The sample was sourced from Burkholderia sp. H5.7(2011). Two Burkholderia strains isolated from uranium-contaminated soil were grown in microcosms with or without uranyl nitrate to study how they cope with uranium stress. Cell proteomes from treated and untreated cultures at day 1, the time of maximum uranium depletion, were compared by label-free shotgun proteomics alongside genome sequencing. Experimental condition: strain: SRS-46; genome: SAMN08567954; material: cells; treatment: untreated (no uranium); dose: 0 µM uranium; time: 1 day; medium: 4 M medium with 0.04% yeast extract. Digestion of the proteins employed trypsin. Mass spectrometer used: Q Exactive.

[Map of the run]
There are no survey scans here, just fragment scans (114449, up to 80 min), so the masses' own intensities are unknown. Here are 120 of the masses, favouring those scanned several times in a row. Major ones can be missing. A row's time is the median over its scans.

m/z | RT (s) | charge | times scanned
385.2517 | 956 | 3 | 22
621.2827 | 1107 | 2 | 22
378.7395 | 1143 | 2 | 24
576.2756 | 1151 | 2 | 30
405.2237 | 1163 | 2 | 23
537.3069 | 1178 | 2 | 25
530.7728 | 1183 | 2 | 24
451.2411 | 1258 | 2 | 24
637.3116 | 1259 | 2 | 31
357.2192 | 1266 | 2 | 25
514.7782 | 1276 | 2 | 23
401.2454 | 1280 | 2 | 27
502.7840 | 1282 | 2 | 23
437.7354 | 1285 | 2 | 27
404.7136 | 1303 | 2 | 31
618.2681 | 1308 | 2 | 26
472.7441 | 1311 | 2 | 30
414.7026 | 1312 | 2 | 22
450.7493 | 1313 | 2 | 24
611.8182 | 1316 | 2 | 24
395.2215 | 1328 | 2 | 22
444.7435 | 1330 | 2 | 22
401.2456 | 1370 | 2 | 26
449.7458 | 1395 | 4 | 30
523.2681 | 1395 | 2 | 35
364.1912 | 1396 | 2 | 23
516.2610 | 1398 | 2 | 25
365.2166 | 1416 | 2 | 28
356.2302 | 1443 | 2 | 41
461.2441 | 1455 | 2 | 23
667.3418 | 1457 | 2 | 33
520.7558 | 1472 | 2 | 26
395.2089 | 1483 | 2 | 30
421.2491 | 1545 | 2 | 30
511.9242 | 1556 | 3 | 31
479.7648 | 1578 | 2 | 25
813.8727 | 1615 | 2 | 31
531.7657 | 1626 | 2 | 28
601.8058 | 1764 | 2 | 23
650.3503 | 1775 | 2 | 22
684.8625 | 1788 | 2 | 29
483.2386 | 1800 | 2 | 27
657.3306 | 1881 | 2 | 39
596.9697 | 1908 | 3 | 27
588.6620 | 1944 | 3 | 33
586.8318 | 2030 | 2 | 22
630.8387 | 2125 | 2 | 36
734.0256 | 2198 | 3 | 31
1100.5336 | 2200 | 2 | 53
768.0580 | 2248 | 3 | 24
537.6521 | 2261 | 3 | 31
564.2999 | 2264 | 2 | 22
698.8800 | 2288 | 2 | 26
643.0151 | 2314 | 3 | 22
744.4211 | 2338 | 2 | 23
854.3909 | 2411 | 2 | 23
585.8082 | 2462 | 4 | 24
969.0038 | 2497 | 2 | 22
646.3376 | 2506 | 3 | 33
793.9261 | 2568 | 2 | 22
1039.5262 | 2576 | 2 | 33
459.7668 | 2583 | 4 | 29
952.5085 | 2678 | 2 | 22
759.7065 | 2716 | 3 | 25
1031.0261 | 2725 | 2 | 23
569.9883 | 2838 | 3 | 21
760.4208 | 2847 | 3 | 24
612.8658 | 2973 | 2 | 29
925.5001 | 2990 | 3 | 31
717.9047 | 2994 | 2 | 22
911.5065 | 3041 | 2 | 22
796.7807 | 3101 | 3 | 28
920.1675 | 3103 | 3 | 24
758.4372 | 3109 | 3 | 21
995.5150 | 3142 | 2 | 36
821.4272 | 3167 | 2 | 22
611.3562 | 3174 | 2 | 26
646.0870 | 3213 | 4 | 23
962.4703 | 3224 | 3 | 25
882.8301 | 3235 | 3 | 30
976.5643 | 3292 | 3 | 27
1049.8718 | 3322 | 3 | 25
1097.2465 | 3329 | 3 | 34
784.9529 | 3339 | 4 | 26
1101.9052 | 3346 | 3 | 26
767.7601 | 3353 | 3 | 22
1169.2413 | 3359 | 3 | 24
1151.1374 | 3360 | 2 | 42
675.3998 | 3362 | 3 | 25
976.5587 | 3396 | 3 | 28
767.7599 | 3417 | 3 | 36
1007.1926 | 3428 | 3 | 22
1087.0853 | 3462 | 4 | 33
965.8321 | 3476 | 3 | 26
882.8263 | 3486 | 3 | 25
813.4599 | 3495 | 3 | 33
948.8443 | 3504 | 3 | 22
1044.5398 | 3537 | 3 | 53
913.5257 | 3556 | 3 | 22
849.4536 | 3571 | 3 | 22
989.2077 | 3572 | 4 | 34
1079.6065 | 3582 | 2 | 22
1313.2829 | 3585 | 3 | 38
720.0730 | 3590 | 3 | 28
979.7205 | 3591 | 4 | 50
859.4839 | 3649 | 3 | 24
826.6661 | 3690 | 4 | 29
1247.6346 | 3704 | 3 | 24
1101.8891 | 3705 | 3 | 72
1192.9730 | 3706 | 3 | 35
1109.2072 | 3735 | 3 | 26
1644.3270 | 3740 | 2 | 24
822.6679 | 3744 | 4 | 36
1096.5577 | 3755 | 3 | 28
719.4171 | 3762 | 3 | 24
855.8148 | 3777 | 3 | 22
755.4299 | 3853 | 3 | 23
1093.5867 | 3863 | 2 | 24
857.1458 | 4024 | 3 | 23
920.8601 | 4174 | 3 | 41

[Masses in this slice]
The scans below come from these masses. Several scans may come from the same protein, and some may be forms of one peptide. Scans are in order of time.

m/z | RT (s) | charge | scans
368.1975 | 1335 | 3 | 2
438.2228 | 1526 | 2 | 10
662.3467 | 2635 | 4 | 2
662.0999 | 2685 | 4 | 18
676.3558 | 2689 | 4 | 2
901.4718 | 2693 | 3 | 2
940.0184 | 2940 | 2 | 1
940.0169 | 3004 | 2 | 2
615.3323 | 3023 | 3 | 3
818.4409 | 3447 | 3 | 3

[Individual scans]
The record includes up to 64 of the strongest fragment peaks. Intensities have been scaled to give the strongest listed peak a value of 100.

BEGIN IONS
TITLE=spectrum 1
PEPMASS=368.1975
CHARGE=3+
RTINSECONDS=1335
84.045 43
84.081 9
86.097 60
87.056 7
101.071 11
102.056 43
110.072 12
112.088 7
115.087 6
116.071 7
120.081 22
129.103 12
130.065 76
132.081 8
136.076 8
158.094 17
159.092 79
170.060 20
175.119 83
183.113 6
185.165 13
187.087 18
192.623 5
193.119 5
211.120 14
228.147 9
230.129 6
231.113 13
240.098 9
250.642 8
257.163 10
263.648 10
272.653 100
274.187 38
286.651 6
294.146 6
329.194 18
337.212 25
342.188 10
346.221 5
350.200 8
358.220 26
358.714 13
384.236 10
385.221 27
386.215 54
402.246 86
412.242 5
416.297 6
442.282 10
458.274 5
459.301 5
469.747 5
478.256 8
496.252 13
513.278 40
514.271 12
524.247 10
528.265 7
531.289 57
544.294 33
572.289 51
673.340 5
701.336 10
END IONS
Peptide matches: {"ARGTWEQVR": "confident"}
Protein: Oxalate Biosynthetic Component A N-terminal domain-containing protein (WT26_26395, A0A1B4PZT2, Burkholderia cepacia)
Peak labels:
84.045  E-18 immonium
101.071  Q immonium
102.056  E immonium
112.088  R-17 immonium
158.094  y_1-17
159.092  W immonium
175.119  y_1
211.120  b_2-17
228.147  b_2
257.163  y_2-17
274.187  y_2
286.651  b_5^2
358.220  a_4
384.236  y_3-18
385.221  y_3-17
386.215  b_4
402.246  y_3
513.278  y_4-18
531.289  y_4
572.289  b_5
673.340  a_6
701.336  b_6

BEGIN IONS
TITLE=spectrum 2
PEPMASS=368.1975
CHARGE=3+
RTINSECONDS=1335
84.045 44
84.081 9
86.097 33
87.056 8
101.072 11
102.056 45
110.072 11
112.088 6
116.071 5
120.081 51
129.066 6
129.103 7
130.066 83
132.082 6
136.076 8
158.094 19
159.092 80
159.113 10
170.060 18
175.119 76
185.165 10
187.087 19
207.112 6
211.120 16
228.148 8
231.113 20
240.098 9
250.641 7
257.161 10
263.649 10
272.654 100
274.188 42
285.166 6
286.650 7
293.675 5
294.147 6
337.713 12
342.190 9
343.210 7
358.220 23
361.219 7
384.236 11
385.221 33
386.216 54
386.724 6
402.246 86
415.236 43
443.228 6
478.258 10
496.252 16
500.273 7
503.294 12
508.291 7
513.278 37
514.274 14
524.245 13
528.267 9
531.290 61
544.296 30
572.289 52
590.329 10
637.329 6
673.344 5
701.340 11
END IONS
The same precursor as scan 1 and at about the same time. The peaks in common include that scan's b_4, b_5, b_5^2, b_6, y_1, y_2, y_3 and y_4.
Peptide matches: {"ARGTWEQVR": "confident"}
Protein: Oxalate Biosynthetic Component A N-terminal domain-containing protein (WT26_26395, A0A1B4PZT2, Burkholderia cepacia)
Peak labels:
84.045  E-18 immonium
101.072  Q immonium
102.056  E immonium
112.088  R-17 immonium
158.094  y_1-17
159.092  W immonium
175.119  y_1
211.120  b_2-17
228.148  b_2
257.161  y_2-17
274.188  y_2
285.166  b_3
286.650  b_5^2
358.220  a_4
384.236  y_3-18
385.221  y_3-17
386.216  b_4
402.246  y_3
513.278  y_4-18
531.290  y_4
544.296  a_5
572.289  b_5
673.344  a_6
701.340  b_6

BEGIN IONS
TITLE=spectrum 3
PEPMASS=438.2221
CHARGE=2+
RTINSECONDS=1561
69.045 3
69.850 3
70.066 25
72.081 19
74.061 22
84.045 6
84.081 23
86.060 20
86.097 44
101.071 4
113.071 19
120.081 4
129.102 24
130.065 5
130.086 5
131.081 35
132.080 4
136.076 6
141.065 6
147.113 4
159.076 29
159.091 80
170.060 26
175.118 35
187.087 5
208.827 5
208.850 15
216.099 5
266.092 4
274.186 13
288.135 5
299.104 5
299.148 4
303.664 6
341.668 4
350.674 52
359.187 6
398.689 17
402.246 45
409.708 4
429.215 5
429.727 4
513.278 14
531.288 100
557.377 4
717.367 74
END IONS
Relative to scan 1, this peptide measures about 227.14 Da lighter. The peaks in common include scan 1's y_1, y_2, y_3 and y_4. Moved by the same mass: scan 1's b_4 to 159.076 (b_2 here).
Peptide matches: {"GTWEQVR": "confident"}
Protein: Oxalate Biosynthetic Component A N-terminal domain-containing protein (WT26_26395, A0A1B4PZT2, Burkholderia cepacia)
Peak labels:
72.081  V immonium
74.061  T immonium
84.045  E-18 immonium
101.071  Q immonium
131.081  a_2
141.065  b_2-18
159.076  b_2
159.091  W immonium
175.118  y_1
274.186  y_2
288.135  int. TW
350.674  y_5-17^2
359.187  y_5^2
402.246  y_3
409.708  y_6^2
429.215  precursor-18^2
513.278  y_4-18
531.288  y_4
717.367  y_5

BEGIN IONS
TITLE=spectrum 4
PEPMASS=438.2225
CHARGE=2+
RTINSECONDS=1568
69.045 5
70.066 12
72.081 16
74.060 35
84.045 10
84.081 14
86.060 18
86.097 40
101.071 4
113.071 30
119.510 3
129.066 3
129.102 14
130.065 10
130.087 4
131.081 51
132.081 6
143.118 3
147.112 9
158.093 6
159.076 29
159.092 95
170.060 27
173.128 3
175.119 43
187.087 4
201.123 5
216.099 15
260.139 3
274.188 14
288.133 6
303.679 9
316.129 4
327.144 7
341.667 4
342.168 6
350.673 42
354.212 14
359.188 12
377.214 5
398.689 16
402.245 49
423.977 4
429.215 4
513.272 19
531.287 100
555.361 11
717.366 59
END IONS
The same precursor as scan 3 and at about the same time. Recurring here: scan 3's b_2, y_1, y_2, y_3, y_4, y_5 and y_5^2.
Peptide matches: {"GTWEQVR": "confident"}
Protein: Oxalate Biosynthetic Component A N-terminal domain-containing protein (WT26_26395, A0A1B4PZT2, Burkholderia cepacia)
Peak labels:
72.081  V immonium
74.060  T immonium
84.045  E-18 immonium
101.071  Q immonium
131.081  a_2
158.093  y_1-17
159.076  b_2
159.092  W immonium
175.119  y_1
260.139  int. TW-28
274.188  y_2
288.133  int. TW
316.129  int. WE
327.144  b_3-18
350.673  y_5-17^2
359.188  y_5^2
402.245  y_3
429.215  precursor-18^2
513.272  y_4-18
531.287  y_4
717.366  y_5

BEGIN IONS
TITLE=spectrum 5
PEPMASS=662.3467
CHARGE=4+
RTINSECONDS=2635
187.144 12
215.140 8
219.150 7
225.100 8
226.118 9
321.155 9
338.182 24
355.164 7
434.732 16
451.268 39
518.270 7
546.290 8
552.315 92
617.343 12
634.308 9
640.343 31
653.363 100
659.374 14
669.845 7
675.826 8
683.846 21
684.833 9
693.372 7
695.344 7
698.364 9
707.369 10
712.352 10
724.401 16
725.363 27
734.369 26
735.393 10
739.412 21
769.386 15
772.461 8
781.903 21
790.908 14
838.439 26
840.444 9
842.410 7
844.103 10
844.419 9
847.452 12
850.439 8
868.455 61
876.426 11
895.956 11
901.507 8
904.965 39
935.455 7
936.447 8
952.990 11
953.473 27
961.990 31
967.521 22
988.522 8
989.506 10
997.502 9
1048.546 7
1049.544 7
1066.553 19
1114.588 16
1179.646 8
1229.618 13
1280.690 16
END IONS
Peptide matches: {"VGTRPEVEVFN(deam)HTIIDNATTLYR": "confident"}
Protein: Oxalate Biosynthetic Component A N-terminal domain-containing protein (WT26_26395, A0A1B4PZT2, Burkholderia cepacia)
Peak labels:
187.144  int. TI-28
215.140  int. TI
321.155  y_2-17
338.182  y_2
434.732  b_8^2
451.268  y_3
552.315  y_4
640.343  b_6
653.363  y_5
683.846  b_12^2
707.369  y_6-17
724.401  y_6
725.363  b_13-18^2
734.369  b_13^2
739.412  b_7
781.903  b_14-18^2
790.908  b_14^2
838.439  y_7
847.452  b_15^2
850.439  b_8-18
868.455  b_8
895.956  b_16-18^2
904.965  b_16^2
935.455  y_8-18
936.447  y_8-17
952.990  b_17-18^2
953.473  y_8
961.990  b_17^2
967.521  b_9
997.502  b_18^2
1048.546  y_9-18
1049.544  y_9-18 13C
1066.553  y_9
1114.588  b_10
1179.646  y_10
1229.618  b_11
1280.690  y_11

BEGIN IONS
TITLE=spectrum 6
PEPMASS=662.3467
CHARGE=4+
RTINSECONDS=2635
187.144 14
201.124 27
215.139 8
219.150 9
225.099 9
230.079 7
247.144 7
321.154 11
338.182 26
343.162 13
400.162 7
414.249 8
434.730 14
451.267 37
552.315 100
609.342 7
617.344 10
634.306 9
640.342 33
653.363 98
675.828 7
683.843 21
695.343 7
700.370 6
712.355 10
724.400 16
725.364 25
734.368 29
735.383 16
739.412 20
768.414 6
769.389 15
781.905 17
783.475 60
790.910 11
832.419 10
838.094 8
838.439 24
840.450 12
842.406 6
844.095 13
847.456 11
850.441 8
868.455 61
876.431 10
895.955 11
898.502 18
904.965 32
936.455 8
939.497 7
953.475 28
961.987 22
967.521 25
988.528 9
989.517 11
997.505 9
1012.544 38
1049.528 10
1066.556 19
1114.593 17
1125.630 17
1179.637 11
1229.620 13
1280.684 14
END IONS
Same precursor as scan 5 and at about the same time. The peaks in common include that scan's y_4, y_5, y_6, y_7, y_8, y_9, y_10 and y_11.
Peptide matches: {"VGTRPEVEVFN(deam)HTIIDNATTLYR": "confident"}
Protein: Oxalate Biosynthetic Component A N-terminal domain-containing protein (WT26_26395, A0A1B4PZT2, Burkholderia cepacia)
Peak labels:
187.144  int. TI-28
215.139  int. TI
219.150  int. VF-28
230.079  int. DN
247.144  int. VF
321.154  y_2-17
338.182  y_2
343.162  int. IDN
400.162  int. FN(deam)H
414.249  b_4
434.730  b_8^2
451.267  y_3
552.315  y_4
640.342  b_6
653.363  y_5
683.843  b_12^2
700.370  y_12-18^2
724.400  y_6
725.364  b_13-18^2
734.368  b_13^2
739.412  b_7
781.905  b_14-18^2
790.910  b_14^2
838.439  y_7
847.456  b_15^2
850.441  b_8-18
868.455  b_8
895.955  b_16-18^2
904.965  b_16^2
953.475  y_8
961.987  b_17^2
967.521  b_9
997.505  b_18^2
1049.528  y_9-17
1066.556  y_9
1114.593  b_10
1179.637  y_10
1229.620  b_11
1280.684  y_11

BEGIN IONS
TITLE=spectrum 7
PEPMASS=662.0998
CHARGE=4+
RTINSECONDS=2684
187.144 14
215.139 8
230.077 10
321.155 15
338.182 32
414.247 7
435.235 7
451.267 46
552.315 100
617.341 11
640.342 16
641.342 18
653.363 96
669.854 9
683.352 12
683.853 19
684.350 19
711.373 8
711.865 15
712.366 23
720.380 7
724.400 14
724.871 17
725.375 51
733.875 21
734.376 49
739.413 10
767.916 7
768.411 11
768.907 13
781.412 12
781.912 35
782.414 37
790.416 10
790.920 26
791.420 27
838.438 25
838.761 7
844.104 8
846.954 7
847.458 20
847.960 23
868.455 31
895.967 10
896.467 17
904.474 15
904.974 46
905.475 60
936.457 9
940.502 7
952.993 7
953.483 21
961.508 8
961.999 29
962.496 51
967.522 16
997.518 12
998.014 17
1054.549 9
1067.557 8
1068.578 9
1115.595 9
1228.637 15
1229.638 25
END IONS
Relative to scan 5, the neutral mass is about 0.99 Da lighter. Shared peaks include scan 5's b_8, b_9, y_2, y_3, y_4, y_5, y_6 and y_7. Shifted by that mass, divided by the ion's charge: scan 5's b_11 to 1228.637, b_12^2 to 683.352, b_13^2 to 733.875, b_14^2 to 790.416, b_15^2 to 846.954.
Peptide matches: {"VGTRPEVEVFNHTIIDNATTLYR": "confident"}
Protein: Oxalate Biosynthetic Component A N-terminal domain-containing protein (WT26_26395, A0A1B4PZT2, Burkholderia cepacia)
Peak labels:
187.144  int. TI-28
215.139  int. TI
230.077  int. DN
321.155  y_2-17
338.182  y_2
414.247  b_4
451.267  y_3
552.315  y_4
640.342  b_6
653.363  y_5
683.352  b_12^2
683.853  b_12^2 13C
684.350  b_12^2 13C2
712.366  y_18^3
724.400  y_6
724.871  b_13-18^2
733.875  b_13^2
739.413  b_7
781.412  b_14-18^2
790.416  b_14^2
838.438  y_7
846.954  b_15^2
868.455  b_8
895.967  b_16-17^2
896.467  b_16-17^2 13C
904.474  b_16^2
967.522  b_9
1228.637  b_11

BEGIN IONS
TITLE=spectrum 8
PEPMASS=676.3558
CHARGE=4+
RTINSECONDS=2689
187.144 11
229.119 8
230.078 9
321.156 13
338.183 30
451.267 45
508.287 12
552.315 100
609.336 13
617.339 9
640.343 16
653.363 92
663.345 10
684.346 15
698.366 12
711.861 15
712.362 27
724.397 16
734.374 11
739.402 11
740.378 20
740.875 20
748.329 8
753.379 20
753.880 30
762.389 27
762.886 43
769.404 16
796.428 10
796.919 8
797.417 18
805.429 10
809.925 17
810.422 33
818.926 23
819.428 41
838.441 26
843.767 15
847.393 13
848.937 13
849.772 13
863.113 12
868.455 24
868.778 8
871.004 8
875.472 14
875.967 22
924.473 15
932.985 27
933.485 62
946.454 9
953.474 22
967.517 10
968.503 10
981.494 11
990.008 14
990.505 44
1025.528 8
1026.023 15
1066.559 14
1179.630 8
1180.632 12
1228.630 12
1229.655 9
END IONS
Compared with scan 7, this peptide measures about 57.02 Da heavier. Shared peaks include that scan's b_9, b_11, y_2, y_3, y_4, y_5, y_6 and y_7. Moved by the same mass, divided by the ion's charge: that scan's b_12^2 to 711.861, b_13^2 to 762.389, b_14^2 to 818.926, b_15^2 to 875.472, b_16^2 to 932.985.
Peptide matches: {"VGTRPEVEVFNH(cam)TIIDNATTLYR": "probable"}
Protein: Oxalate Biosynthetic Component A N-terminal domain-containing protein (WT26_26395, A0A1B4PZT2, Burkholderia cepacia)
Peak labels:
229.119  int. EV
230.078  int. DN
321.156  y_2-17
338.183  y_2
451.267  y_3
552.315  y_4
640.343  b_6
653.363  y_5
711.861  b_12^2
724.397  y_6
739.402  b_7
753.379  b_13-18^2
753.880  b_13-17^2
762.389  b_13^2
762.886  b_13^2 13C
809.925  b_14-18^2
810.422  b_14-17^2
818.926  b_14^2
819.428  b_14^2 13C
838.441  y_7
868.455  b_8
875.472  b_15^2
875.967  b_15^2 13C
924.473  b_16-17^2
932.985  b_16^2
953.474  y_8
967.517  b_9
981.494  b_17-17^2
990.008  b_17^2
1025.528  b_18^2
1026.023  b_18^2 13C
1066.559  y_9
1179.630  y_10
1180.632  y_10 13C
1228.630  b_11

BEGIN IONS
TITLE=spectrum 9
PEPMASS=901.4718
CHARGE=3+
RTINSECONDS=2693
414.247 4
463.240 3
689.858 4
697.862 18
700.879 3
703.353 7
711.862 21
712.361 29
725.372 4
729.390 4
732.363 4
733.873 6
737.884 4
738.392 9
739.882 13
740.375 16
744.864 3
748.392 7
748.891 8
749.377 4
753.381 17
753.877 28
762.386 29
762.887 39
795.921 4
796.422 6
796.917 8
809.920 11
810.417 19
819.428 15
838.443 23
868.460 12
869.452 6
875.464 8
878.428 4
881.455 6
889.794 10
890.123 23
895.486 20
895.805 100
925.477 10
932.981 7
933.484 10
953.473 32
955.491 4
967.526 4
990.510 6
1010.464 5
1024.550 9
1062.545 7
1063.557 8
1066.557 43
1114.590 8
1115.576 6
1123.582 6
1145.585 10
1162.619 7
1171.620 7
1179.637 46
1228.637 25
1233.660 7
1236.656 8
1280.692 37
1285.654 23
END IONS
Peptide matches: {"VGTRPE(cam)VEVFNHTIIDNATTLYR": "unlikely", "VGTRPEVEVFNH(cam)TIIDNATTLYR": "unlikely"}
Positional isomers that this scan does not fully resolve.
Protein: Oxalate Biosynthetic Component A N-terminal domain-containing protein (WT26_26395, A0A1B4PZT2, Burkholderia cepacia), if the peptide is right
Peak labels for the first candidate:
414.247  b_4
463.240  b_8^2
703.353  b_12-17^2
711.862  b_12^2
712.361  b_12^2 13C
753.381  b_13-18^2
753.877  b_13-17^2
762.386  b_13^2
762.887  b_13^2 13C
796.422  b_7
809.920  b_14-18^2
810.417  b_14-17^2
838.443  y_7
875.464  b_15^2
895.805  precursor-17^3
925.477  b_8
932.981  b_16^2
933.484  b_16^2 13C
953.473  y_8
1024.550  b_9
1066.557  y_9
1162.619  y_10-17
1171.620  b_10
1179.637  y_10
1280.692  y_11
1285.654  b_11

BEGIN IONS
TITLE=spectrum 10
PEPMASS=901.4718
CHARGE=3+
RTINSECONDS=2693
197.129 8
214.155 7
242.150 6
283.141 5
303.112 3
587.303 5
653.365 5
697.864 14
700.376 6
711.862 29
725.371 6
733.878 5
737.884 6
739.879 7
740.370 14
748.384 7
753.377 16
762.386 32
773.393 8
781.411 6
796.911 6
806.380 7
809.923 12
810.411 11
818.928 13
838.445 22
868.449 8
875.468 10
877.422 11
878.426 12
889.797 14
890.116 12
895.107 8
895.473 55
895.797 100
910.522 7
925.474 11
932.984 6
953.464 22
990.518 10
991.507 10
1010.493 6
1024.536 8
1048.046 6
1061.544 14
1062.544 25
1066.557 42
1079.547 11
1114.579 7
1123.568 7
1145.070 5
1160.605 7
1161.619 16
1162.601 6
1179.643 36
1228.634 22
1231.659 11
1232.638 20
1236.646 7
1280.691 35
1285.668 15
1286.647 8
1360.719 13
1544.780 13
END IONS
Peptide matches: {"VGTRPEVEVFNH(cam)TIIDNATTLYR": "unlikely"}
Protein: Oxalate Biosynthetic Component A N-terminal domain-containing protein (WT26_26395, A0A1B4PZT2, Burkholderia cepacia), if the peptide is right
Peak labels:
653.365  y_5
711.862  b_12^2
737.884  y_12^2
753.377  b_13-18^2
762.386  b_13^2
809.923  b_14-18^2
810.411  b_14-17^2
818.928  b_14^2
838.445  y_7
868.449  b_8
875.468  b_15^2
895.473  precursor-18^3
895.797  precursor-17^3
932.984  b_16^2
953.464  y_8
1066.557  y_9
1114.579  b_10
1145.070  y_19^2
1161.619  y_10-18
1162.601  y_10-17
1179.643  y_10
1228.634  b_11
1280.691  y_11

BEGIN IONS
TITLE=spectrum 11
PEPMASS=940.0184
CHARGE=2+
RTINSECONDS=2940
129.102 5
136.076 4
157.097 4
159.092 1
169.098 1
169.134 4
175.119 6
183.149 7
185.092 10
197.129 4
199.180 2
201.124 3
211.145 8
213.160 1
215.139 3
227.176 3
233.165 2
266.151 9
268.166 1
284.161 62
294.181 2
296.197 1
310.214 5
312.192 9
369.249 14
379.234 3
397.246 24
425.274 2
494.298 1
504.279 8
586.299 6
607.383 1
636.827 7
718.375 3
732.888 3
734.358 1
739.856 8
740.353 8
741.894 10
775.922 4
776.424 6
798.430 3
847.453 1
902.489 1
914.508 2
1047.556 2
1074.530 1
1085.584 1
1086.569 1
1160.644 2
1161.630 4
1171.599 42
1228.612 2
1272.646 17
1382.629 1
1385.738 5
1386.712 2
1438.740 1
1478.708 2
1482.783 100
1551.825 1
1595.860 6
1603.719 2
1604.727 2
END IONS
Peptide matches: {"SPVLPITPD(cam)AIVDETVR": "likely"}
Protein: Oxalate Biosynthetic Component A N-terminal domain-containing protein (WT26_26395, A0A1B4PZT2, Burkholderia cepacia), if the peptide is right
Peak labels:
157.097  a_2
169.134  int. PV-28
175.119  y_1
183.149  int. LP-28
185.092  b_2
197.129  int. PV
201.124  int. TV
211.145  int. LP
213.160  int. VL
215.139  int. IT
266.151  b_3-18
284.161  b_3
294.181  int. PIT-18
310.214  int. PVL
312.192  int. PIT
369.249  a_4
379.234  b_4-18
397.246  b_4
425.274  int. LPIT
494.298  b_5
504.279  y_4
586.299  y_10^2
607.383  b_6
636.827  y_11^2
718.375  y_6
732.888  y_13-18^2
741.894  y_13^2
798.430  y_14^2
902.489  y_8
1171.599  y_10
1272.646  y_11
1385.738  y_12
1482.783  y_13
1595.860  y_14

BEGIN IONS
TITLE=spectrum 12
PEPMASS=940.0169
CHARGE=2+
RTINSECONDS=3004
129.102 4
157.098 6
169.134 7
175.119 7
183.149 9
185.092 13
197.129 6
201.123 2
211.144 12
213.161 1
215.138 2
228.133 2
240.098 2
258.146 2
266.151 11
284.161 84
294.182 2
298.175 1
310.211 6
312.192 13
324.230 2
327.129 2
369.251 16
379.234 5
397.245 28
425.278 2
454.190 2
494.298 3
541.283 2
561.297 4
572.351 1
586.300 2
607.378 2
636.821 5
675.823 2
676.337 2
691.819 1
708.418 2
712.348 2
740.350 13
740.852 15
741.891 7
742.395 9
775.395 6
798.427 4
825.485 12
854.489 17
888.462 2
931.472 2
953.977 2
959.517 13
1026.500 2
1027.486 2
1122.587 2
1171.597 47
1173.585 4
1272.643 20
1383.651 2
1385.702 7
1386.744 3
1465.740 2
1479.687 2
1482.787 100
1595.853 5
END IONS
Peptide matches: {"SPVLPITPDAIVDE(cam)TVR": "likely"}
Protein: Oxalate Biosynthetic Component A N-terminal domain-containing protein (WT26_26395, A0A1B4PZT2, Burkholderia cepacia), if the peptide is right
Peak labels:
157.098  a_2
169.134  int. PV-28
175.119  y_1
183.149  int. LP-28
185.092  b_2
197.129  int. PV
201.123  int. TV
211.144  int. LP
213.161  int. VL
215.138  int. IT
266.151  b_3-18
284.161  b_3
294.182  int. PIT-18
310.211  int. PVL
312.192  int. PIT
324.230  int. LPI
369.251  a_4
379.234  b_4-18
397.245  b_4
425.278  int. LPIT
494.298  b_5
561.297  y_4
586.300  y_10^2
607.378  b_6
636.821  y_11^2
676.337  y_5
708.418  b_7
741.891  y_13^2
742.395  y_13^2 13C
775.395  y_6
798.427  y_14^2
888.462  y_7
959.517  y_8
1171.597  y_10
1272.643  y_11
1385.702  y_12
1465.740  y_13-17
1482.787  y_13
1595.853  y_14

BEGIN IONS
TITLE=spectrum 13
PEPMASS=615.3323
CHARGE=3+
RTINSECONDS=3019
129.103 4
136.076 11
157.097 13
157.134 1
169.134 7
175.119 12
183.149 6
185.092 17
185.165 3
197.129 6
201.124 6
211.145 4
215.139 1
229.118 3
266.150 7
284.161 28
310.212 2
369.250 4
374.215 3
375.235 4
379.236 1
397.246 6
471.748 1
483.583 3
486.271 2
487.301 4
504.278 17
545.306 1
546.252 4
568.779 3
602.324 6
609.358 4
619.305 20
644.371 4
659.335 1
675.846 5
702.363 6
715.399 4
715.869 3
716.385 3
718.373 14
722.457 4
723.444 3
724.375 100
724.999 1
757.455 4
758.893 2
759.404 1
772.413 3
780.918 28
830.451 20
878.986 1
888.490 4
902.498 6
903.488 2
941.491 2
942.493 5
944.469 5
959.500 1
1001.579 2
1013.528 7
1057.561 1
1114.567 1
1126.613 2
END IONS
Peptide matches: {"SPVLPITPDAIVDETVR with a sodium ion in place of a proton (+21.982 Da) (unlocalised)": "probable"}
Protein: Oxalate Biosynthetic Component A N-terminal domain-containing protein (WT26_26395, A0A1B4PZT2, Burkholderia cepacia)
Peak labels:
157.097  a_2
169.134  int. PV-28
175.119  y_1
183.149  int. LP-28
185.092  b_2
197.129  int. PV
201.124  int. TV
211.145  int. LP
215.139  int. IT
266.150  b_3-18
284.161  b_3
310.212  int. PVL
369.250  a_4
375.235  y_3
379.236  b_4-18
397.246  b_4
486.271  y_4-18
504.278  y_4
546.252  int. PITPD(na)
568.779  y_10^2
619.305  y_5
675.846  y_12^2
718.373  y_6
724.375  y_13^2
780.918  y_14^2
830.451  y_15^2
878.986  y_16^2
902.498  y_8
942.493  b_9
1013.528  b_10
1126.613  b_11

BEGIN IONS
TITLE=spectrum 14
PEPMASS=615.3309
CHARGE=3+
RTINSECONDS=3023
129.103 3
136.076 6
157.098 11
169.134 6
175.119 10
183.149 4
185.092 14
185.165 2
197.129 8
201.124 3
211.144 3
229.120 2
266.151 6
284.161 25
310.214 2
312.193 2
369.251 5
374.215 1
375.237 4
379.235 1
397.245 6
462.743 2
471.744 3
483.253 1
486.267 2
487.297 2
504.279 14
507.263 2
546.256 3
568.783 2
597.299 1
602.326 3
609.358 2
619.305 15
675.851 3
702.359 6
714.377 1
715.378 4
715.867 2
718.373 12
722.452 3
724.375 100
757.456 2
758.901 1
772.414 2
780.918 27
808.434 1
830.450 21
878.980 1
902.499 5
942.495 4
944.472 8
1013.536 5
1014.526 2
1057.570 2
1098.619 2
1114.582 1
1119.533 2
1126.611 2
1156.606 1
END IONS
The same precursor as scan 13 and at about the same time. The peaks in common include that scan's y_6, y_8, y_10^2, y_12^2, y_13^2, y_14^2, y_15^2 and y_16^2.
Peptide matches: {"SPVLPITPDAIVDETVR, carrying a sodium ion in place of a proton (+21.982 Da) at an undetermined site": "probable"}
Protein: Oxalate Biosynthetic Component A N-terminal domain-containing protein (WT26_26395, A0A1B4PZT2, Burkholderia cepacia)
Peak labels:
157.098  a_2
169.134  int. PV-28
175.119  y_1
183.149  int. LP-28
185.092  b_2
197.129  int. PV
201.124  int. TV
211.144  int. LP
266.151  b_3-18
284.161  b_3
310.214  int. PVL
312.193  int. PIT
369.251  a_4
375.237  y_3
379.235  b_4-18
397.245  b_4
486.267  y_4-18
504.279  y_4
546.256  int. PITPD(na)
568.783  y_10^2
619.305  y_5
675.851  y_12^2
715.867  y_13-17^2
718.373  y_6
724.375  y_13^2
780.918  y_14^2
830.450  y_15^2
878.980  y_16^2
902.499  y_8
942.495  b_9
1013.536  b_10
1098.619  a_11
1119.533  y_10-17
1126.611  b_11

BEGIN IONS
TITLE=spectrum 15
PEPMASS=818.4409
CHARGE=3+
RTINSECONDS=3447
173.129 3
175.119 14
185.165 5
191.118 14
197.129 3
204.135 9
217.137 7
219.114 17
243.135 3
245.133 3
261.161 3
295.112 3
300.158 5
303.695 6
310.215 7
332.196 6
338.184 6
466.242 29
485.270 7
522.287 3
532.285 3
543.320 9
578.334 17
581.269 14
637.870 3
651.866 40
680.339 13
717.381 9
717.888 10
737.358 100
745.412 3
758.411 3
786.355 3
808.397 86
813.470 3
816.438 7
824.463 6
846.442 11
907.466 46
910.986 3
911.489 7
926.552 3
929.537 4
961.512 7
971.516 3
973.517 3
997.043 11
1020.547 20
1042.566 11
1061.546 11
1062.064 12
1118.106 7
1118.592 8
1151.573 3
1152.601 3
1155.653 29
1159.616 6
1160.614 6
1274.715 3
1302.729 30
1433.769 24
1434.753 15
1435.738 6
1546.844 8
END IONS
Peptide matches: none found

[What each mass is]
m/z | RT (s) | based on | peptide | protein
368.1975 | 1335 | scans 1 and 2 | ARGTWEQVR | Oxalate Biosynthetic Component A N-terminal domain-containing protein (A0A1B4PZT2)
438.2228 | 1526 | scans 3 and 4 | GTWEQVR | Oxalate Biosynthetic Component A N-terminal domain-containing protein (A0A1B4PZT2)
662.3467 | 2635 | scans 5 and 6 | VGTRPEVEVFN(deam)HTIIDNATTLYR | Oxalate Biosynthetic Component A N-terminal domain-containing protein (A0A1B4PZT2)
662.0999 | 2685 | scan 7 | VGTRPEVEVFNHTIIDNATTLYR | Oxalate Biosynthetic Component A N-terminal domain-containing protein (A0A1B4PZT2)
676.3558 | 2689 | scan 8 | VGTRPEVEVFNH(cam)TIIDNATTLYR | Oxalate Biosynthetic Component A N-terminal domain-containing protein (A0A1B4PZT2)
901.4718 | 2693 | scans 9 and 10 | VGTRPEVEVFNH(cam)TIIDNATTLYR (only a guess) | Oxalate Biosynthetic Component A N-terminal domain-containing protein (A0A1B4PZT2), if the peptide is right
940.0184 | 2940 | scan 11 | SPVLPITPD(cam)AIVDETVR (uncertain) | Oxalate Biosynthetic Component A N-terminal domain-containing protein (A0A1B4PZT2), if the peptide is right
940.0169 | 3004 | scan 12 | SPVLPITPDAIVDE(cam)TVR (uncertain) | Oxalate Biosynthetic Component A N-terminal domain-containing protein (A0A1B4PZT2), if the peptide is right
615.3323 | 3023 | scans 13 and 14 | SPVLPITPDAIVDETVR, carrying a sodium ion in place of a proton (+21.982 Da) at an undetermined site | Oxalate Biosynthetic Component A N-terminal domain-containing protein (A0A1B4PZT2)
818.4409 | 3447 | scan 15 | unlabelled | -

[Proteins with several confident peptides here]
- Scans 1, 2, 3, 4, 5, 6, 7, 8, 13 and 14: 4 peptides of Oxalate Biosynthetic Component A N-terminal domain-containing protein (WT26_26395, A0A1B4PZT2, Burkholderia cepacia). These scans cover residues 197-213, 339-361 and 490-498 of its 536 residues. Scans 9, 10, 11 and 12 may belong here too.